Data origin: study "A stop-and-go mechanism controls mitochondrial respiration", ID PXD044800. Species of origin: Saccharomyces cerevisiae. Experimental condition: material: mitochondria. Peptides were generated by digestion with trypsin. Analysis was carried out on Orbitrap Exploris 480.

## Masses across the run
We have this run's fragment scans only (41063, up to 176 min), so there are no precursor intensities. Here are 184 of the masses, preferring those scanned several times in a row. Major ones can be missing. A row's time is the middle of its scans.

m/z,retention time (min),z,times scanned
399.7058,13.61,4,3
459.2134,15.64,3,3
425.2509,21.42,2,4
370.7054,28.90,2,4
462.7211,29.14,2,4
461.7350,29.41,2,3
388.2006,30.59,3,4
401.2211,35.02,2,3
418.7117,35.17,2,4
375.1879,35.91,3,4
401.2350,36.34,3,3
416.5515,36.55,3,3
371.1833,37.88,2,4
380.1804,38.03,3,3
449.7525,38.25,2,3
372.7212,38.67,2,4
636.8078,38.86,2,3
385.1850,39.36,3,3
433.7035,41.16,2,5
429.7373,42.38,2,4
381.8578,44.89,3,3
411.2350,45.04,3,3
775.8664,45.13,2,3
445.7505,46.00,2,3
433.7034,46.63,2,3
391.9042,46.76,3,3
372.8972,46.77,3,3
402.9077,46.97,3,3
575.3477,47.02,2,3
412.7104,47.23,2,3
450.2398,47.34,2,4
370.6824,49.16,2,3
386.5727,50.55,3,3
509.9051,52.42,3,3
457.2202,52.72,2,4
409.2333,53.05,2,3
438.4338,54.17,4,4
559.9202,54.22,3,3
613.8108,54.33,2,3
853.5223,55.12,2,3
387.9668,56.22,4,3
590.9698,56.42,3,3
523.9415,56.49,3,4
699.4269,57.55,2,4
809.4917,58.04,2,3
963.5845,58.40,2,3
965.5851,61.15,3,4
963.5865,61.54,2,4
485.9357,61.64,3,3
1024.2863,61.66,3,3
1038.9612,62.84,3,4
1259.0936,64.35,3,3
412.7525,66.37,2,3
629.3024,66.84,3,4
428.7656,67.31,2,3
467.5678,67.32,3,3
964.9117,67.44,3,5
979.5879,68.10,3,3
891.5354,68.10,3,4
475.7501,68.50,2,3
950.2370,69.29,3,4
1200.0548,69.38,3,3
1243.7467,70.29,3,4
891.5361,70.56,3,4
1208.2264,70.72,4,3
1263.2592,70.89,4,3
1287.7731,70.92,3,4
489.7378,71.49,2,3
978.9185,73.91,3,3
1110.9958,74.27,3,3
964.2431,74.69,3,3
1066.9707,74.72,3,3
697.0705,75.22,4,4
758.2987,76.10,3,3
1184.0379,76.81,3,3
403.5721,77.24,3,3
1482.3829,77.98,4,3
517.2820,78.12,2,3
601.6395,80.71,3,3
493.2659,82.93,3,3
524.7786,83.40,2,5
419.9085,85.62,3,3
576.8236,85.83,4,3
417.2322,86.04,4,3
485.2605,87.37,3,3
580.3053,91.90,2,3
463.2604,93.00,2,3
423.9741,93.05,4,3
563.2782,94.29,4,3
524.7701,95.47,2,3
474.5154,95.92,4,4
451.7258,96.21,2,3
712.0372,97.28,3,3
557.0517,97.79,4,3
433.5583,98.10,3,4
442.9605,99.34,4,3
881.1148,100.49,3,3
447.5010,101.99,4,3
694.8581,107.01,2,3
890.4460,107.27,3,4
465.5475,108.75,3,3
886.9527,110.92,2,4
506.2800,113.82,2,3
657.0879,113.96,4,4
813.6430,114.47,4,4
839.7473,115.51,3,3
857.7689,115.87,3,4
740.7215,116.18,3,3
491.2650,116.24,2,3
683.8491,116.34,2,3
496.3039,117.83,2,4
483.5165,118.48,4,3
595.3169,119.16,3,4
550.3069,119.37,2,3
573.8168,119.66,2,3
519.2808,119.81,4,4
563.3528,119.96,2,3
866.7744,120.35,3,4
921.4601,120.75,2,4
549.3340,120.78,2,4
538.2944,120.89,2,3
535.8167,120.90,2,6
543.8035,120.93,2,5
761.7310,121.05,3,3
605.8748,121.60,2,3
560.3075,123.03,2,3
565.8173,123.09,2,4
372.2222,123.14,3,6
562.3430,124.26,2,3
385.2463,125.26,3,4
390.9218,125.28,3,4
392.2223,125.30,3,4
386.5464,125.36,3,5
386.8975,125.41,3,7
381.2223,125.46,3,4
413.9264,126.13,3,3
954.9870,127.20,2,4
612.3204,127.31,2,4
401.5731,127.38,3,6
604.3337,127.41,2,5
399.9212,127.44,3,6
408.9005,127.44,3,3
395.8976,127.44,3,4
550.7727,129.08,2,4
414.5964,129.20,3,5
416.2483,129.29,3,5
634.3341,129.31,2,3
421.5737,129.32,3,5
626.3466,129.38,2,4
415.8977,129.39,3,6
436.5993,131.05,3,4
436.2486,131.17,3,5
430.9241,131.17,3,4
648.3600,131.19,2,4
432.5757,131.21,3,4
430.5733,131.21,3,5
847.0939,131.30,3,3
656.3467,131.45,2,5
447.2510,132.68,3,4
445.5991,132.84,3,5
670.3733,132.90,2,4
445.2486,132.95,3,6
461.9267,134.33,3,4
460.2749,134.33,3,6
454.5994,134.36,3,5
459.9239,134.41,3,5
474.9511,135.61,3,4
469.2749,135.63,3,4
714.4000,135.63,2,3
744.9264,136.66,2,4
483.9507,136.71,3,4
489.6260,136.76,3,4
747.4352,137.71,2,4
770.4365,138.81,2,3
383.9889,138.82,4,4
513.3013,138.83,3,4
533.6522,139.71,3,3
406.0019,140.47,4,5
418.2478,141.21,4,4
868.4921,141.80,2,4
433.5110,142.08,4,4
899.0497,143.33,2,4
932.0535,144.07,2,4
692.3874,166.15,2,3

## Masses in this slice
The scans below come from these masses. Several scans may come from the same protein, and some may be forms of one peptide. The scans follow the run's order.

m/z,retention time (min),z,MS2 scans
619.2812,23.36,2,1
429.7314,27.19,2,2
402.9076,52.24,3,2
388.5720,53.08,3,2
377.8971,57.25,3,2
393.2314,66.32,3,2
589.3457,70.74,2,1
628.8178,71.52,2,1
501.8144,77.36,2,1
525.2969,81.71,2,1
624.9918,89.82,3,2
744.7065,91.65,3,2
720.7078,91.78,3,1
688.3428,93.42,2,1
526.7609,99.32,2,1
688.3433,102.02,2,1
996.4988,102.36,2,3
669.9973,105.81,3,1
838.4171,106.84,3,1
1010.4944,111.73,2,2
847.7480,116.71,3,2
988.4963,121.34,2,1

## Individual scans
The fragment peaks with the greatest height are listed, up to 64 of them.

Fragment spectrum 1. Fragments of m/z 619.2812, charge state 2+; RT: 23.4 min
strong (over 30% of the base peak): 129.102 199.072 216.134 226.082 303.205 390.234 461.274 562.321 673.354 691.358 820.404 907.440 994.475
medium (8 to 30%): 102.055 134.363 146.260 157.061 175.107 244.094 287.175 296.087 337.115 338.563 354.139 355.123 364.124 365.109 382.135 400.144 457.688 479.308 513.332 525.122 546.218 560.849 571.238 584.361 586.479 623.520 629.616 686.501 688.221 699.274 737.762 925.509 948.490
Interpreted peaks:
  102.055 a1
  129.102 y1-H2O
  226.082 b2-H2O
  244.094 b2
  303.205 y2
  390.234 y3
  400.144 b4-H2O
  461.274 y4
  562.321 y5
  673.354 y6-H2O
  691.358 y6
  820.404 y7
  907.440 y8
  994.475 y9
Potential peptides:
1. ENSSEETASK(fo)K, probability 60%
2. ENSSEETASKK(fo), probability 25%
These differ only in where the modification sits.

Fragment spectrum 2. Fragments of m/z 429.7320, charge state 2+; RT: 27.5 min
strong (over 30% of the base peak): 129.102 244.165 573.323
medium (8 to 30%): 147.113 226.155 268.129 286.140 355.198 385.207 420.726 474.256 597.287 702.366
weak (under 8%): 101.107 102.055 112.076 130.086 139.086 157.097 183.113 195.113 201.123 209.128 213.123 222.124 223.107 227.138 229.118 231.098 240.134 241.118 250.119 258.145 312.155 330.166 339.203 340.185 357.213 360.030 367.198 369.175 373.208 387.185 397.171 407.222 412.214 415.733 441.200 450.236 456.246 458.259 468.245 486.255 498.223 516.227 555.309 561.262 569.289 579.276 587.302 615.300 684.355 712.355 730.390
Interpreted peaks:
  101.107 imm(K)
  102.055 imm(E)
  129.102 a1
  130.086 y1-NH3
  147.113 y1
  157.097 b1
  183.113 internal-VT-H2O
  201.123 internal-VT
  226.155 y2-H2O
  227.138 y2-NH3
  229.118 y4-NH3^2+
  231.098 internal-TE
  244.165 y2
  258.145 a2
  268.129 b2-H2O
  286.140 b2
  312.155 internal-EVT-H2O
  330.166 internal-EVT
  355.198 y3-H2O
  357.213 a3
  367.198 b3-H2O
  373.208 y3
  385.207 b3
  420.726 prec-H2O^2+
  456.246 y4-H2O
  458.259 a4
  468.245 b4-H2O
  474.256 y4
  486.255 b4
  555.309 y5-H2O
  573.323 y5
  587.302 a5
  597.287 b5-H2O
  615.300 b5
  684.355 y6-H2O
  702.366 y6
  712.355 b6
Potential peptides:
1. (fo)-KEVTEPK, probability 90%

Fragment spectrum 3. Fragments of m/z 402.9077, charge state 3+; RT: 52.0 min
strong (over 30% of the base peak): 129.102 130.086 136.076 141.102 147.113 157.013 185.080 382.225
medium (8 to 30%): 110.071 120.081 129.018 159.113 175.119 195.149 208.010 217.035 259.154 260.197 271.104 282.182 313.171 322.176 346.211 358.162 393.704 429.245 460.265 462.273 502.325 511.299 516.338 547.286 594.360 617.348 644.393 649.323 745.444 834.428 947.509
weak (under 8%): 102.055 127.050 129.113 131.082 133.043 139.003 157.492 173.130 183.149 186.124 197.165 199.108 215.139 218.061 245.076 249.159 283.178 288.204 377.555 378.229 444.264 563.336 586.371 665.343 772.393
Interpreted peaks:
  102.055 imm(E)
  129.102 y1-H2O
  130.086 y1-NH3
  136.076 imm(Y)
  141.102 b2-H2O^2+
  147.113 y1
  260.197 y2
  282.182 b2-NH3
  358.162 internal-DEI
  444.264 b3-H2O
  462.273 b3
  502.325 y4
  511.299 y8^2+
  617.348 y5
  745.444 y6
  834.428 b6
  947.509 b7
Potential peptides:
1. K(cam)LYKDEIIK, probability 80%
2. (cam)-KLYKDEIIK, probability 10%
These differ only in where the modification sits.

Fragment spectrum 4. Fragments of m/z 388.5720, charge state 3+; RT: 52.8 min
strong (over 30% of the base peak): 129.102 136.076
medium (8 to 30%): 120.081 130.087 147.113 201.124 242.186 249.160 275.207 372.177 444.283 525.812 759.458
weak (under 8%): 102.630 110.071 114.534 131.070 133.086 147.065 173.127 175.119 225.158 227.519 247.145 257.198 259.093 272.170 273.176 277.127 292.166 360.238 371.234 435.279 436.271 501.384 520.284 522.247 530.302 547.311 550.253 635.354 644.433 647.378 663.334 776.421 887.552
Interpreted peaks:
  129.102 y1-H2O
  130.087 y1-NH3
  136.076 imm(Y)
  147.113 y1
  242.186 internal-IK
  249.160 a2
  257.198 y2-H2O
  259.093 internal-DE(me)
  275.207 y2
  292.166 internal-YK
  371.234 y6-H2O^2+
  372.177 internal-DE(me)I
  435.279 y7-H2O^2+
  444.283 y7^2+
  501.384 y4
  520.284 b4
  525.812 y8^2+
  550.253 internal-YKDE(me)
  644.433 y5
  663.334 b5
  759.458 y6
  776.421 b6
  887.552 y7
Potential peptides:
1. LYKDE(me)IIKK, probability 90%

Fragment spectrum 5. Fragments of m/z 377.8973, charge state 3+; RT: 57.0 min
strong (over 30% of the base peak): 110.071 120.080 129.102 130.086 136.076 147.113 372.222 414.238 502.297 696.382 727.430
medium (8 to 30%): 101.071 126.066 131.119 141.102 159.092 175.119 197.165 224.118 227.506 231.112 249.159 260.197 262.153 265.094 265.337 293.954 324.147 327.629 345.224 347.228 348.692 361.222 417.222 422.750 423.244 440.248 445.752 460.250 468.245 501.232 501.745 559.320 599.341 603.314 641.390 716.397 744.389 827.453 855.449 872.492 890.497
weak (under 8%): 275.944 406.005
Interpreted peaks:
  129.102 y1-H2O
  130.086 y1-NH3
  136.076 imm(Y)
  147.113 y1
  260.197 y2
  372.222 prec-NH3^3+
  445.752 y7^2+
  468.245 internal-KD(-h2o)EI
  502.297 y8^2+
  599.341 y5
  727.430 y6
  872.492 b7
  890.497 y7
Potential peptides:
1. KLYKD(-h2o)EIIK, probability 60%
2. KLYKDE(-h2o)IIK, probability 30%
These differ only in where the modification sits.

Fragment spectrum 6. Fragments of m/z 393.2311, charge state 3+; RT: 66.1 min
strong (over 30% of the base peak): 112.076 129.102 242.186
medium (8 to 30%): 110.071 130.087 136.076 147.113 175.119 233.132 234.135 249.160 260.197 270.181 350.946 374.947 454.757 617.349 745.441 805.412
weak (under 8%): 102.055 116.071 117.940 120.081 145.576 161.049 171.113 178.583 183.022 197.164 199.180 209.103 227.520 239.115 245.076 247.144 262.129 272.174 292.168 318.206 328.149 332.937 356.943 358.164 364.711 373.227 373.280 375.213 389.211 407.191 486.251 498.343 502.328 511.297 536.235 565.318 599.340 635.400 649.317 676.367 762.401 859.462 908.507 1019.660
Interpreted peaks:
  102.055 imm(E)
  129.102 a1
  130.087 y1-NH3
  136.076 imm(Y)
  147.113 y1
  242.186 a2
  245.076 internal-DE
  260.197 y2
  270.181 b2
  292.168 internal-YK
  364.711 y6-NH3^2+
  373.227 y6^2+
  373.280 y3
  407.191 internal-YKD
  454.757 y7^2+
  486.251 internal-KDEI
  502.328 y4
  511.297 y8^2+
  536.235 internal-YKDE
  599.340 y5-H2O
  617.349 y5
  676.367 b5
  745.441 y6
  805.412 b6
  908.507 y7
Potential peptides:
1. K(fo)LYKDEIIK, probability 80%
2. (fo)-KLYKDEIIK, probability 10%
These differ only in where the modification sits.

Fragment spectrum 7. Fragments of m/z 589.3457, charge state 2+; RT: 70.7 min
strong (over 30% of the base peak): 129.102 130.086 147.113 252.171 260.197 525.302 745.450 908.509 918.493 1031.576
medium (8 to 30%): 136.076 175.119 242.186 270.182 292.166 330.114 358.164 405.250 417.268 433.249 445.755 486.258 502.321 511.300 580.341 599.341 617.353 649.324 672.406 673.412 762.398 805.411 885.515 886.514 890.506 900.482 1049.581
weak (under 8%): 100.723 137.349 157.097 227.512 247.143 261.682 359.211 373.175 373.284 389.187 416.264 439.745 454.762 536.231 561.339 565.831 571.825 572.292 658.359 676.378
Interpreted peaks:
  129.102 a1
  130.086 y1-NH3
  136.076 imm(Y)
  147.113 y1
  157.097 b1
  242.186 a2
  252.171 b2-H2O
  260.197 y2
  270.182 b2
  292.166 internal-YK
  358.164 internal-DEI
  373.175 internal-KDE
  373.284 y3
  405.250 a3
  433.249 b3
  445.755 y7-H2O^2+
  454.762 y7^2+
  486.258 internal-KDEI
  502.321 y4
  511.300 y8^2+
  561.339 b4
  580.341 prec-H2O^2+
  599.341 y5-H2O
  617.353 y5
  658.359 b5-H2O
  676.378 b5
  745.450 y6
  805.411 b6
  890.506 y7-H2O
  900.482 b7-H2O
  908.509 y7
  918.493 b7
  1031.576 b8
Potential peptides:
1. (fo)-KLYKDEIIK, probability 80%

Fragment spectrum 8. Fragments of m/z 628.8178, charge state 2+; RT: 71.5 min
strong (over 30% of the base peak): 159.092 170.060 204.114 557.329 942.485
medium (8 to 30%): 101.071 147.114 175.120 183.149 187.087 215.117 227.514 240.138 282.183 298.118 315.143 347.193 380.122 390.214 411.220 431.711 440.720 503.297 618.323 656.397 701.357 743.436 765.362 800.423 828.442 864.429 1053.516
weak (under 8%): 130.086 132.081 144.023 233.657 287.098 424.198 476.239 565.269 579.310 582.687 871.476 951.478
Interpreted peaks:
  101.071 imm(Q)
  130.086 y1-NH3
  147.114 y1
  159.092 imm(W)
  282.183 internal-PIA
  287.098 internal-NGD
  298.118 b2-NH3
  315.143 b2
  347.193 y3
  411.220 internal-PIAE
  557.329 y5
  656.397 y6
  828.442 y8
  942.485 y9
  1053.516 y10-NH3
Potential peptides:
1. WQNGDVPIAEK, probability 99%

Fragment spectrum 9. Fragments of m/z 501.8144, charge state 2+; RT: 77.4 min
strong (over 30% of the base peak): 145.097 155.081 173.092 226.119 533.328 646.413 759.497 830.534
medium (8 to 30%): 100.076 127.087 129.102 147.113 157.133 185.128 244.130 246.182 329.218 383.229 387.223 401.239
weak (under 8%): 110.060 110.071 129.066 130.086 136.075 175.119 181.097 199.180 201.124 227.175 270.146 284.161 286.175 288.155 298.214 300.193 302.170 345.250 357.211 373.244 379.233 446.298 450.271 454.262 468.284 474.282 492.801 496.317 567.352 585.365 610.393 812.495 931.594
Interpreted peaks:
  129.102 y1-H2O
  130.086 y1-NH3
  145.097 a2
  147.113 y1
  155.081 b2-H2O
  157.133 internal-AI-CO
  173.092 b2
  185.128 internal-AI
  199.180 internal-II-CO
  201.124 internal-IS
  226.119 b3-H2O
  227.175 internal-II
  244.130 b3
  246.182 y2
  270.146 internal-STV-H2O
  284.161 internal-IST-H2O
  286.175 internal-TAI
  288.155 internal-STV
  298.214 internal-AII
  300.193 internal-TVV
  302.170 internal-IST
  329.218 a4
  345.250 y3
  357.211 b4
  387.223 internal-STVV
  401.239 internal-ISTV
  446.298 y4
  533.328 y5
  646.413 y6
  759.497 y7
  830.534 y8
Potential peptides:
1. ATAIISTVVK, probability 99%

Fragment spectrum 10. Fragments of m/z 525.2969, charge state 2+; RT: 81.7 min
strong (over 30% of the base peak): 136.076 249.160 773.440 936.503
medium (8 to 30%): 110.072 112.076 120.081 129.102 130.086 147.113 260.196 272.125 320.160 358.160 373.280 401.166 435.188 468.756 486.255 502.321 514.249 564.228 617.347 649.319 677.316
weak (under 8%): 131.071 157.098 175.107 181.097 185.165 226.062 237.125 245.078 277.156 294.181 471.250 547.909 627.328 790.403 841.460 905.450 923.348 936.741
Against scan 4, this peptide measures about 114.11 Da lighter. The peaks in common include that scan's y1. Shifted by that mass, divided by the ion's charge: scan 4's y7 to 773.440 (y6 here), y8^2+ to 468.756 (y7^2+ here).
Interpreted peaks:
  129.102 y1-H2O
  130.086 y1-NH3
  136.076 imm(Y)
  147.113 y1
  245.078 internal-DE
  249.160 a2
  260.196 y2
  272.125 internal-K(fo)D
  277.156 b2
  320.160 internal-YK(fo)
  358.160 internal-DEI
  373.280 y3
  401.166 internal-K(fo)DE
  435.188 internal-YK(fo)D
  468.756 y7^2+
  502.321 y4
  514.249 internal-K(fo)DEI
  564.228 internal-YK(fo)DE
  617.347 y5
  649.319 a5
  677.316 b5
  773.440 y6
  790.403 b6
  936.503 y7
Potential peptides:
1. LYK(fo)DEIIK, probability 90%

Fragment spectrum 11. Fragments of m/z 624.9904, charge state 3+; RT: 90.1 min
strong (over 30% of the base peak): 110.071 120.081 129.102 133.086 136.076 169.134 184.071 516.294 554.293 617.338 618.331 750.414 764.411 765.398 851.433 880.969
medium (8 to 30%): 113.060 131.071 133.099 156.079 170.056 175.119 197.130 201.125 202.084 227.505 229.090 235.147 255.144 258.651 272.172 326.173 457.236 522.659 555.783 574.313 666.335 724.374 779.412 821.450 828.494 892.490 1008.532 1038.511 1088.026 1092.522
Interpreted peaks:
  120.081 imm(F)
  169.134 internal-PV-CO
  175.119 y1
  184.071 internal-SN-H2O
  197.130 internal-PV
  202.084 internal-SN
  255.144 y2-NH3
  258.651 y4^2+
  272.172 y2
  326.173 b6^2+
  457.236 b4
  516.294 y4
  554.293 b5
  617.338 y5
  750.414 b7
  764.411 y6
  821.450 b8
  851.433 y7
  1092.522 b11-NH3
Potential peptides:
1. KAQEPPVASNSFTPFPR, probability 99%

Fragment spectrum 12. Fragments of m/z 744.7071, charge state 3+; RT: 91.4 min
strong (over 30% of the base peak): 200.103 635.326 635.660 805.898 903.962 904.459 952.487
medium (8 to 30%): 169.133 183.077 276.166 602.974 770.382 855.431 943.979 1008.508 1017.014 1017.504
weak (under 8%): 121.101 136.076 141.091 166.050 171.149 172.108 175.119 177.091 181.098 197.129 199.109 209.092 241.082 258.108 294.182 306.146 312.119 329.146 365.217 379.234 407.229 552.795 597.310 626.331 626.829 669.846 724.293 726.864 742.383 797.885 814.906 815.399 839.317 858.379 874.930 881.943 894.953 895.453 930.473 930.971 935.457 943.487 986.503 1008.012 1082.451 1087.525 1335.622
Interpreted peaks:
  169.133 internal-PV-CO
  172.108 a2
  175.119 y1
  181.098 internal-TP-H2O
  183.077 b2-NH3
  197.129 internal-PV
  199.109 internal-TP
  200.103 b2
  258.108 internal-QE
  276.166 y2
  294.182 internal-PPV
  312.119 b3-NH3
  329.146 b3
  365.217 internal-PPVA
  552.795 y9^2+
  626.331 y10^2+
  626.829 y10^2+ iso1
  635.326 y17^3+
  635.660 y17^3+ iso1
  669.846 y11^2+
  726.864 y12^2+
  742.383 y6-NH3
  770.382 y13^2+
  805.898 y14^2+
  855.431 y15^2+
  894.953 y16-H2O^2+
  895.453 y16-NH3^2+
  903.962 y16^2+
  904.459 y16^2+ iso1
  943.487 y17-H2O^2+
  943.979 y17-NH3^2+
  952.487 y17^2+
  986.503 y8-NH3
  1008.012 y18-H2O^2+
  1008.508 y18-H2O^2+ iso1
  1017.014 y18^2+
Potential peptides:
1. AQEPPVASNSFTPFPRTETR, probability 99%

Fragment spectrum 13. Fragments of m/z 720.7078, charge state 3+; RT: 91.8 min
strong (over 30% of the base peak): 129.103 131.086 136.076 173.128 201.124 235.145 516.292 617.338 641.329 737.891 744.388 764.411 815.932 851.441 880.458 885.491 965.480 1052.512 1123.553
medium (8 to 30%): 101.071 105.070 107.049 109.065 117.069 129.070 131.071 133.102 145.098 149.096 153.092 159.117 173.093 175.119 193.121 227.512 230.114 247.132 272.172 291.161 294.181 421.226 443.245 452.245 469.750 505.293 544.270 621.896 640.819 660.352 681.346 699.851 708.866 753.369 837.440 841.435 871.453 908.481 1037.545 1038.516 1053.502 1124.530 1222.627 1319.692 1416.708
Against scan 11, this peptide measures about 287.15 Da heavier. Recurring here: that scan's y1, y2, y4, y5, y6 and y7. Shifted by that mass, divided by the ion's charge: scan 11's b4 to 744.388 (b7 here), b5 to 841.435 (b8 here), b6^2+ to 469.750 (b9^2+ here), b7 to 1037.545 (b10 here).
Interpreted peaks:
  101.071 imm(Q)
  173.128 a2
  175.119 y1
  201.124 b2
  235.145 b5-H2O^2+
  272.172 y2
  294.181 internal-PPV
  421.226 b8^2+
  469.750 b9^2+
  516.292 y4
  617.338 y5
  660.352 y12^2+
  699.851 y13-H2O^2+
  708.866 y13^2+
  744.388 b7
  764.411 y6
  841.435 b8
  851.441 y7
  871.453 b17^2+
  965.480 y8
  1037.545 b10
  1052.512 y9
  1123.553 y10
  1222.627 y11
  1319.692 y12
  1416.708 y13
Potential peptides:
1. TVSKAQEPPVASNSFTPFPR, probability 99%

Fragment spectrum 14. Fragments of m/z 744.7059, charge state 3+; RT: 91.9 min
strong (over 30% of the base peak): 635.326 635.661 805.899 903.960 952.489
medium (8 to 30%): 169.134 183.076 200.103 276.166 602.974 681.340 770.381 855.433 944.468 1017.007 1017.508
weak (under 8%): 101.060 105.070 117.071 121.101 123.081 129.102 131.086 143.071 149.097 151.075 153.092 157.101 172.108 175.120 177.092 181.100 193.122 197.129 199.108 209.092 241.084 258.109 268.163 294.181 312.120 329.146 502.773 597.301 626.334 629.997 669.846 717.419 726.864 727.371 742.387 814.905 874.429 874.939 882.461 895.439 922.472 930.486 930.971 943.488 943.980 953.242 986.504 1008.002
Same precursor as scan 12. Shared peaks include that scan's y12^2+, y13^2+, y14^2+, y15^2+, y16^2+, y17^2+, y17^3+ and y18^2+.
Interpreted peaks:
  169.134 internal-PV-CO
  172.108 a2
  175.120 y1
  183.076 b2-NH3
  197.129 internal-PV
  199.108 internal-TP
  200.103 b2
  258.109 internal-QE
  268.163 internal-PVA
  276.166 y2
  294.181 internal-PPV
  312.120 b3-NH3
  329.146 b3
  635.326 y17^3+
  635.661 y17^3+ iso1
  669.846 y11^2+
  726.864 y12^2+
  727.371 y12^2+ iso1
  742.387 y6-NH3
  770.381 y13^2+
  805.899 y14^2+
  855.433 y15^2+
  895.439 y16-NH3^2+
  903.960 y16^2+
  943.488 y17-H2O^2+
  943.980 y17-NH3^2+
  952.489 y17^2+
  986.504 y8-NH3
  1008.002 y18-H2O^2+
  1017.007 y18^2+
  1017.508 y18^2+ iso1
Potential peptides:
1. AQEPPVASNSFTPFPRTETR, probability 99%

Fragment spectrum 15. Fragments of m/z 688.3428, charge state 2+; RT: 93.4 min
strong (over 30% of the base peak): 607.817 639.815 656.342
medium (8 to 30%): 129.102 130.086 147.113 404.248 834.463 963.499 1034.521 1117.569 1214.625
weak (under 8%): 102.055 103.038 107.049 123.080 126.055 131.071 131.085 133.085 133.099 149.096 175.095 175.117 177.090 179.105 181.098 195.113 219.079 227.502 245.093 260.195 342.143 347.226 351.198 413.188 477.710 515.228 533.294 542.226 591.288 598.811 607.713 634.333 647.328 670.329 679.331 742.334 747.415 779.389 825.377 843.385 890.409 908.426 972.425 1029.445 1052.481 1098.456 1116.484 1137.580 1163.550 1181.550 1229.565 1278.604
Interpreted peaks:
  102.055 imm(E)
  129.102 y1-H2O
  130.086 y1-NH3
  147.113 y1
  195.113 b2
  219.079 internal-M(ox)A
  245.093 internal-PM(ox)
  260.195 y2
  342.143 b3
  347.226 y3
  404.248 y4
  413.188 b4
  533.294 y5
  542.226 b5
  591.288 y11^2+
  607.817 y12-CH4SO^2+
  634.333 y6
  639.815 y12^2+
  656.342 prec-CH4SO^2+
  679.331 prec-H2O^2+
  742.334 b7
  747.415 y7
  779.389 b8-CH4SO
  825.377 b8-H2O
  834.463 y8
  843.385 b8
  908.426 b9-CH4SO
  963.499 y9
  972.425 b9
  1029.445 b10
  1034.521 y10
  1052.481 b11-CH4SO
  1098.456 b11-H2O
  1116.484 b11
  1117.569 y11-CH4SO
  1163.550 y11-H2O
  1181.550 y11
  1214.625 y12-CH4SO
  1229.565 b12
  1278.604 y12
Potential peptides:
1. PPM(ox)AESLTEGSLK, probability 99%

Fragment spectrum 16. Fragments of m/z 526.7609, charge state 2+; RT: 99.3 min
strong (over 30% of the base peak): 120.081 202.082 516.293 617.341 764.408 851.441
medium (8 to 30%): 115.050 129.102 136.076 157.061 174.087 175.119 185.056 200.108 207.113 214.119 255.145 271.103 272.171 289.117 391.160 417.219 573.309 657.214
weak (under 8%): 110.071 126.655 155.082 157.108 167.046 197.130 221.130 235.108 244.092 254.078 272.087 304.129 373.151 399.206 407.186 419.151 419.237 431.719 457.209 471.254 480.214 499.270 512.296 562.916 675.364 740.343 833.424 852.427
Compared with scan 11, this peptide measures about 820.44 Da lighter. The peaks in common include scan 11's y1, y2, y4, y5, y6 and y7.
Interpreted peaks:
  120.081 imm(F)
  157.108 y1-H2O
  174.087 a2
  175.119 y1
  185.056 b2-NH3
  202.082 b2
  207.113 internal-SF-CO
  235.108 internal-SF
  255.145 y2-NH3
  271.103 b3-H2O
  272.087 b3-NH3
  272.171 y2
  289.117 b3
  417.219 y7-H2O^2+
  419.237 y3
  499.270 y4-NH3
  516.293 y4
  617.341 y5
  764.408 y6
  833.424 y7-H2O
  851.441 y7
Potential peptides:
1. SNSFTPFPR, probability 99%

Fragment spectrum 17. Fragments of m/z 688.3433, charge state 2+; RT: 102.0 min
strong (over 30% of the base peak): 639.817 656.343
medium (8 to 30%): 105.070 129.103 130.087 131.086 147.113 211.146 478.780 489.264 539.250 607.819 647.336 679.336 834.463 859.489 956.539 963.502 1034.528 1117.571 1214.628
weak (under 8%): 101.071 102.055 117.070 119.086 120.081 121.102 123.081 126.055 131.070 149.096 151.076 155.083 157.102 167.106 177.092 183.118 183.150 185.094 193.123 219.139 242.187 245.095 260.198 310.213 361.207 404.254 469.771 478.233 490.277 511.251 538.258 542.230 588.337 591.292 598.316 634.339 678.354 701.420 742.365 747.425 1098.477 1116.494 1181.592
The same precursor as scan 15, but 9 min later. Recurring here: scan 15's y4, y6, y7, y8, y9, y10, y11^2+ and y12^2+.
Interpreted peaks:
  102.055 imm(E)
  129.103 y1-H2O
  130.087 y1-NH3
  147.113 y1
  242.187 y2-H2O
  260.198 y2
  404.254 y4
  478.233 b5-CH4SO
  542.230 b5
  591.292 y11^2+
  607.819 y12-CH4SO^2+
  634.339 y6
  639.817 y12^2+
  656.343 prec-CH4SO^2+
  679.336 prec-H2O^2+
  747.425 y7
  834.463 y8
  963.502 y9
  1034.528 y10
  1098.477 b11-H2O
  1116.494 b11
  1117.571 y11-CH4SO
  1181.592 y11
  1214.628 y12-CH4SO
Potential peptides:
1. PPM(ox)AESLTEGSLK, probability 99%

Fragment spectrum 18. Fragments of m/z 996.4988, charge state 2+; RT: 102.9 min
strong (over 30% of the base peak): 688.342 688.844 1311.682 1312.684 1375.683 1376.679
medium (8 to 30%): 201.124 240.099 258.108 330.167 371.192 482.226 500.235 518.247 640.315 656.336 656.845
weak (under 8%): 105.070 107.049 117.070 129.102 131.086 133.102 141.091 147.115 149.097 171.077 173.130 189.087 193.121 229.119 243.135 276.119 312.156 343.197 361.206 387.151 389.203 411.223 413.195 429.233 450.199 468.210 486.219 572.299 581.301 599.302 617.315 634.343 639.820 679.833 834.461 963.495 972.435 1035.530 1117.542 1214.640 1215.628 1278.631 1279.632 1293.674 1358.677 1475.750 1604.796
Against scan 17, the neutral mass is about 616.31 Da heavier. Recurring here: scan 17's y1, y6, y8, y9 and y12^2+.
Interpreted peaks:
  129.102 y1-H2O
  147.115 y1
  171.077 b2-H2O
  189.087 b2
  258.108 b3-H2O
  276.119 b3
  312.156 internal-SIE-H2O
  330.167 internal-SIE
  361.206 a4
  371.192 b4-H2O
  389.203 b4
  429.233 internal-SIEV
  500.235 b5-H2O
  518.247 b5
  599.302 b6-H2O
  617.315 b6
  634.343 y6
  639.820 y12^2+
  679.833 y13-NH3^2+
  688.342 y13^2+
  688.844 y13^2+ iso1
  834.461 y8
  963.495 y9
  1278.631 y12
  1279.632 y12 iso1
  1311.682 y13-CH4SO
  1312.684 y13-CH4SO iso1
  1358.677 b13
  1375.683 y13
Potential peptides:
1. STSIEVPPM(ox)AESLTEGSLK, probability 99%

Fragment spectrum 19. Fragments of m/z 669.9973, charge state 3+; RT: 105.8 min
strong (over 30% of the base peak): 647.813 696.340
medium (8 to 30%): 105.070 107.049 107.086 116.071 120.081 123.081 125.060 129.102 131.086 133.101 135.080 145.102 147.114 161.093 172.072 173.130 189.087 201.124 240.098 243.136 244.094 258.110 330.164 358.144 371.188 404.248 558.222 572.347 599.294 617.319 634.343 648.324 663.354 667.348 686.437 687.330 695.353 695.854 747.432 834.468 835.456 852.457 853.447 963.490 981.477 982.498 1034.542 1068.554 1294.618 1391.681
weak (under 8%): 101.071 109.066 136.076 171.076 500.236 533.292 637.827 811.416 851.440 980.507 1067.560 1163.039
Relative to scan 18, this peptide measures about 15.99 Da heavier. Shared peaks include that scan's b2, b6, y1, y6, y8 and y9. Moved by the same mass, divided by the ion's charge: scan 18's y12 to 1294.618, y12^2+ to 647.813, y13 to 1391.681, y13^2+ to 696.340.
Interpreted peaks:
  129.102 y1-H2O
  147.114 y1
  161.093 a2
  171.076 b2-H2O
  173.130 internal-SI-CO
  189.087 b2
  201.124 internal-SI
  243.136 internal-IE
  258.110 b3-H2O
  358.144 internal-PPM(diox)
  371.188 b4-H2O
  404.248 y4
  500.236 b5-H2O
  533.292 y5
  558.222 internal-PPM(diox)AE
  599.294 y11^2+
  617.319 b6
  634.343 y6
  647.813 y12^2+
  687.330 y13-H2O^2+
  696.340 y13^2+
  747.432 y7
  811.416 b8
  834.468 y8
  963.490 y9
  1034.542 y10
  1294.618 y12
  1391.681 y13
Potential peptides:
1. STSIEVPPM(diox)AESLTEGSLK, probability 85%

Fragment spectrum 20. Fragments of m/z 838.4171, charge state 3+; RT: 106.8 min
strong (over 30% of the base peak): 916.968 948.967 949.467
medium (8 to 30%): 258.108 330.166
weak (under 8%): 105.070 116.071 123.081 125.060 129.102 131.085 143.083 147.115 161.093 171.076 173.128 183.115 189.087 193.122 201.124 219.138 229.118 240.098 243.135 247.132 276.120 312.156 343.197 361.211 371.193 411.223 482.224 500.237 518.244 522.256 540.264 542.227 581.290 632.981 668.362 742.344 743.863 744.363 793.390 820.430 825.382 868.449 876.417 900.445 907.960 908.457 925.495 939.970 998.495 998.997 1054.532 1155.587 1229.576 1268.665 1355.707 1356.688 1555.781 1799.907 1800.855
Relative to scan 18, the neutral mass is about 521.25 Da heavier. Recurring here: scan 18's b2, b3, b5 and y1. Moved by the same mass, divided by the ion's charge: that scan's y6 to 1155.587 (y10 here), y8 to 1355.707 (y12 here), y12^2+ to 900.445 (y16^2+ here), y13^2+ to 948.967 (y17^2+ here).
Interpreted peaks:
  116.071 y2-NH3^2+
  129.102 y1-H2O
  147.115 y1
  161.093 a2
  171.076 b2-H2O
  173.128 internal-SI-CO
  183.115 internal-SI-H2O
  189.087 b2
  201.124 internal-SI
  229.118 internal-EV
  243.135 internal-IE
  258.108 b3-H2O
  276.120 b3
  312.156 internal-SIE-H2O
  330.166 internal-SIE
  371.193 b4-H2O
  411.223 y3
  500.237 b5-H2O
  518.244 b5
  522.256 y4-H2O
  540.264 y4
  542.227 internal-PPM(ox)AE
  668.362 y5
  900.445 y16^2+
  908.457 y8-NH3
  916.968 y17-CH4SO^2+
  925.495 y8
  939.970 y17-H2O^2+
  948.967 y17^2+
  949.467 y17^2+ iso1
  998.495 y18^2+
  998.997 y18^2+ iso1
  1054.532 y9
  1155.587 y10
  1268.665 y11
  1355.707 y12
  1555.781 y14
Potential peptides:
1. STSIEVPPM(ox)AESLTEGSLKEYTK, probability 99%

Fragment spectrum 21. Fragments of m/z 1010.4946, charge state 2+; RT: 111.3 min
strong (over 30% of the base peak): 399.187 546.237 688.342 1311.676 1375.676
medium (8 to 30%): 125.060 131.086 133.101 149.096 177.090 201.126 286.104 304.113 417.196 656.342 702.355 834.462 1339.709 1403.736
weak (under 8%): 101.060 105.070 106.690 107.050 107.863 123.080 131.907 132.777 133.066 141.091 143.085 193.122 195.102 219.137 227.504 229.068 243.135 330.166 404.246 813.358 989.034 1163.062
Interpreted peaks:
  243.135 internal-IE
  286.104 b3-H2O
  304.113 b3
  330.166 internal-SIE
  399.187 b4-H2O
  404.246 y4
  417.196 b4
  546.237 b5
  656.342 y13-CH4SO^2+
  688.342 y13^2+
  834.462 y8
  1311.676 y13-CH4SO
  1375.676 y13
Potential peptides:
1. (fo)-STSIEVPPM(ox)AESLTEGSLK, probability 40%

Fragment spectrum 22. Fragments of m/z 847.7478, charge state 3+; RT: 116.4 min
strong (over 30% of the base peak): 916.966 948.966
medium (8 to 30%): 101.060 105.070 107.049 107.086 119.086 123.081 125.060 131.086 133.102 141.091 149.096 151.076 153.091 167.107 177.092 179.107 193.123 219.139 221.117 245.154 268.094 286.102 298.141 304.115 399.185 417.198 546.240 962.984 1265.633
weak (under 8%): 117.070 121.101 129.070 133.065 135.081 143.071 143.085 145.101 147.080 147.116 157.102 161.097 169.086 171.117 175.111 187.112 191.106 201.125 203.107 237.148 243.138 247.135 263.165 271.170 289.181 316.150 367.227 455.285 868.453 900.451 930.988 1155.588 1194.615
Interpreted peaks:
  286.102 b3-H2O
  304.115 b3
  399.185 b4-H2O
  417.198 b4
  546.240 b5
  916.966 y17-CH4SO^2+
  948.966 y17^2+
  1155.588 y10
Potential peptides:
1. (fo)-STSIEVPPM(ox)AESLTEGSLKEYTK, probability 35%

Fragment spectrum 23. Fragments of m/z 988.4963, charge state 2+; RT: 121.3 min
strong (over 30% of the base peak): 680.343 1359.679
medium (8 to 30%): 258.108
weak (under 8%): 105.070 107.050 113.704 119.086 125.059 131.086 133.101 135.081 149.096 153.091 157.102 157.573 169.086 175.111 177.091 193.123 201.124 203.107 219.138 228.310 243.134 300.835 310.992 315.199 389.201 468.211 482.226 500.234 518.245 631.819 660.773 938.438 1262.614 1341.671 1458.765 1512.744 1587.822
Relative to scan 18, the neutral mass is about 16.00 Da lighter. The peaks in common include scan 18's b4 and b5. Shifted by that mass, divided by the ion's charge: that scan's y12 to 1262.614, y12^2+ to 631.819, y13 to 1359.679, y13^2+ to 680.343.
Interpreted peaks:
  201.124 internal-SI
  243.134 internal-IE
  258.108 b3-H2O
  389.201 b4
  500.234 b5-H2O
  518.245 b5
  631.819 y12^2+
  680.343 y13^2+
  1262.614 y12
  1341.671 y13-H2O
  1359.679 y13
  1458.765 y14
  1587.822 y15
Potential peptides:
1. STSIEVPPMAESLTEGSLK, probability 60%

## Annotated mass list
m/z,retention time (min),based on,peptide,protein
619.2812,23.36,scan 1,ENSSEETASK(fo)K (site uncertain),KGD2
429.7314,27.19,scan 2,(fo)-KEVTEPK,KGD2
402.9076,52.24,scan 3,K(cam)LYKDEIIK (site uncertain),KGD2
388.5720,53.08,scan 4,LYKDE(me)IIKK,KGD2
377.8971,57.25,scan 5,KLYKD(-h2o)EIIK (site uncertain),KGD2
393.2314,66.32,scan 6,K(fo)LYKDEIIK (site uncertain),KGD2
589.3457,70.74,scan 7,(fo)-KLYKDEIIK (uncertain),"KGD2, if the peptide is right"
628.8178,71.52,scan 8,WQNGDVPIAEK,CAT2
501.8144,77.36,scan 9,ATAIISTVVK,CAT2
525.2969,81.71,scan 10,LYK(fo)DEIIK,KGD2
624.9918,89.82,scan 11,KAQEPPVASNSFTPFPR,KGD2
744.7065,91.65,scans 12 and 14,AQEPPVASNSFTPFPRTETR,KGD2
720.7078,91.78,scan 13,TVSKAQEPPVASNSFTPFPR,KGD2
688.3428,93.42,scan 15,PPM(ox)AESLTEGSLK,KGD2
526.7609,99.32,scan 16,SNSFTPFPR,KGD2
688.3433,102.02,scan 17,PPM(ox)AESLTEGSLK,KGD2
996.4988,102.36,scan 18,STSIEVPPM(ox)AESLTEGSLK,KGD2
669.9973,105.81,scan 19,STSIEVPPM(diox)AESLTEGSLK,KGD2
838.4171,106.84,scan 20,STSIEVPPM(ox)AESLTEGSLKEYTK,KGD2
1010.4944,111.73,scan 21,(fo)-STSIEVPPM(ox)AESLTEGSLK (only a guess),"KGD2, if the peptide is right"
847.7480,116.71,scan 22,(fo)-STSIEVPPM(ox)AESLTEGSLKEYTK (only a guess),"KGD2, if the peptide is right"
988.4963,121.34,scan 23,STSIEVPPMAESLTEGSLK (uncertain),"KGD2, if the peptide is right"

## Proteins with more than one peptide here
- Scans 1, 2, 3, 4, 5, 6, 10, 11, 12, 13, 14, 15, 16, 17, 18, 19 and 20: 12 peptides of Dihydrolipoyllysine-residue succinyltransferase component of 2-oxoglutarate dehydrogenase complex, mitochondrial (KGD2, P19262). These scans cover residues 73-95, 178-188, 200-206, 214-237 and 277-286 of its 463 residues. Scans 7, 21, 22 and 23 may belong here too.
- Scans 8 and 9: 2 peptides of Carnitine O-acetyltransferase, mitochondrial (CAT2, P32796). These scans cover residues 180-189 and 524-534 of its 670 residues.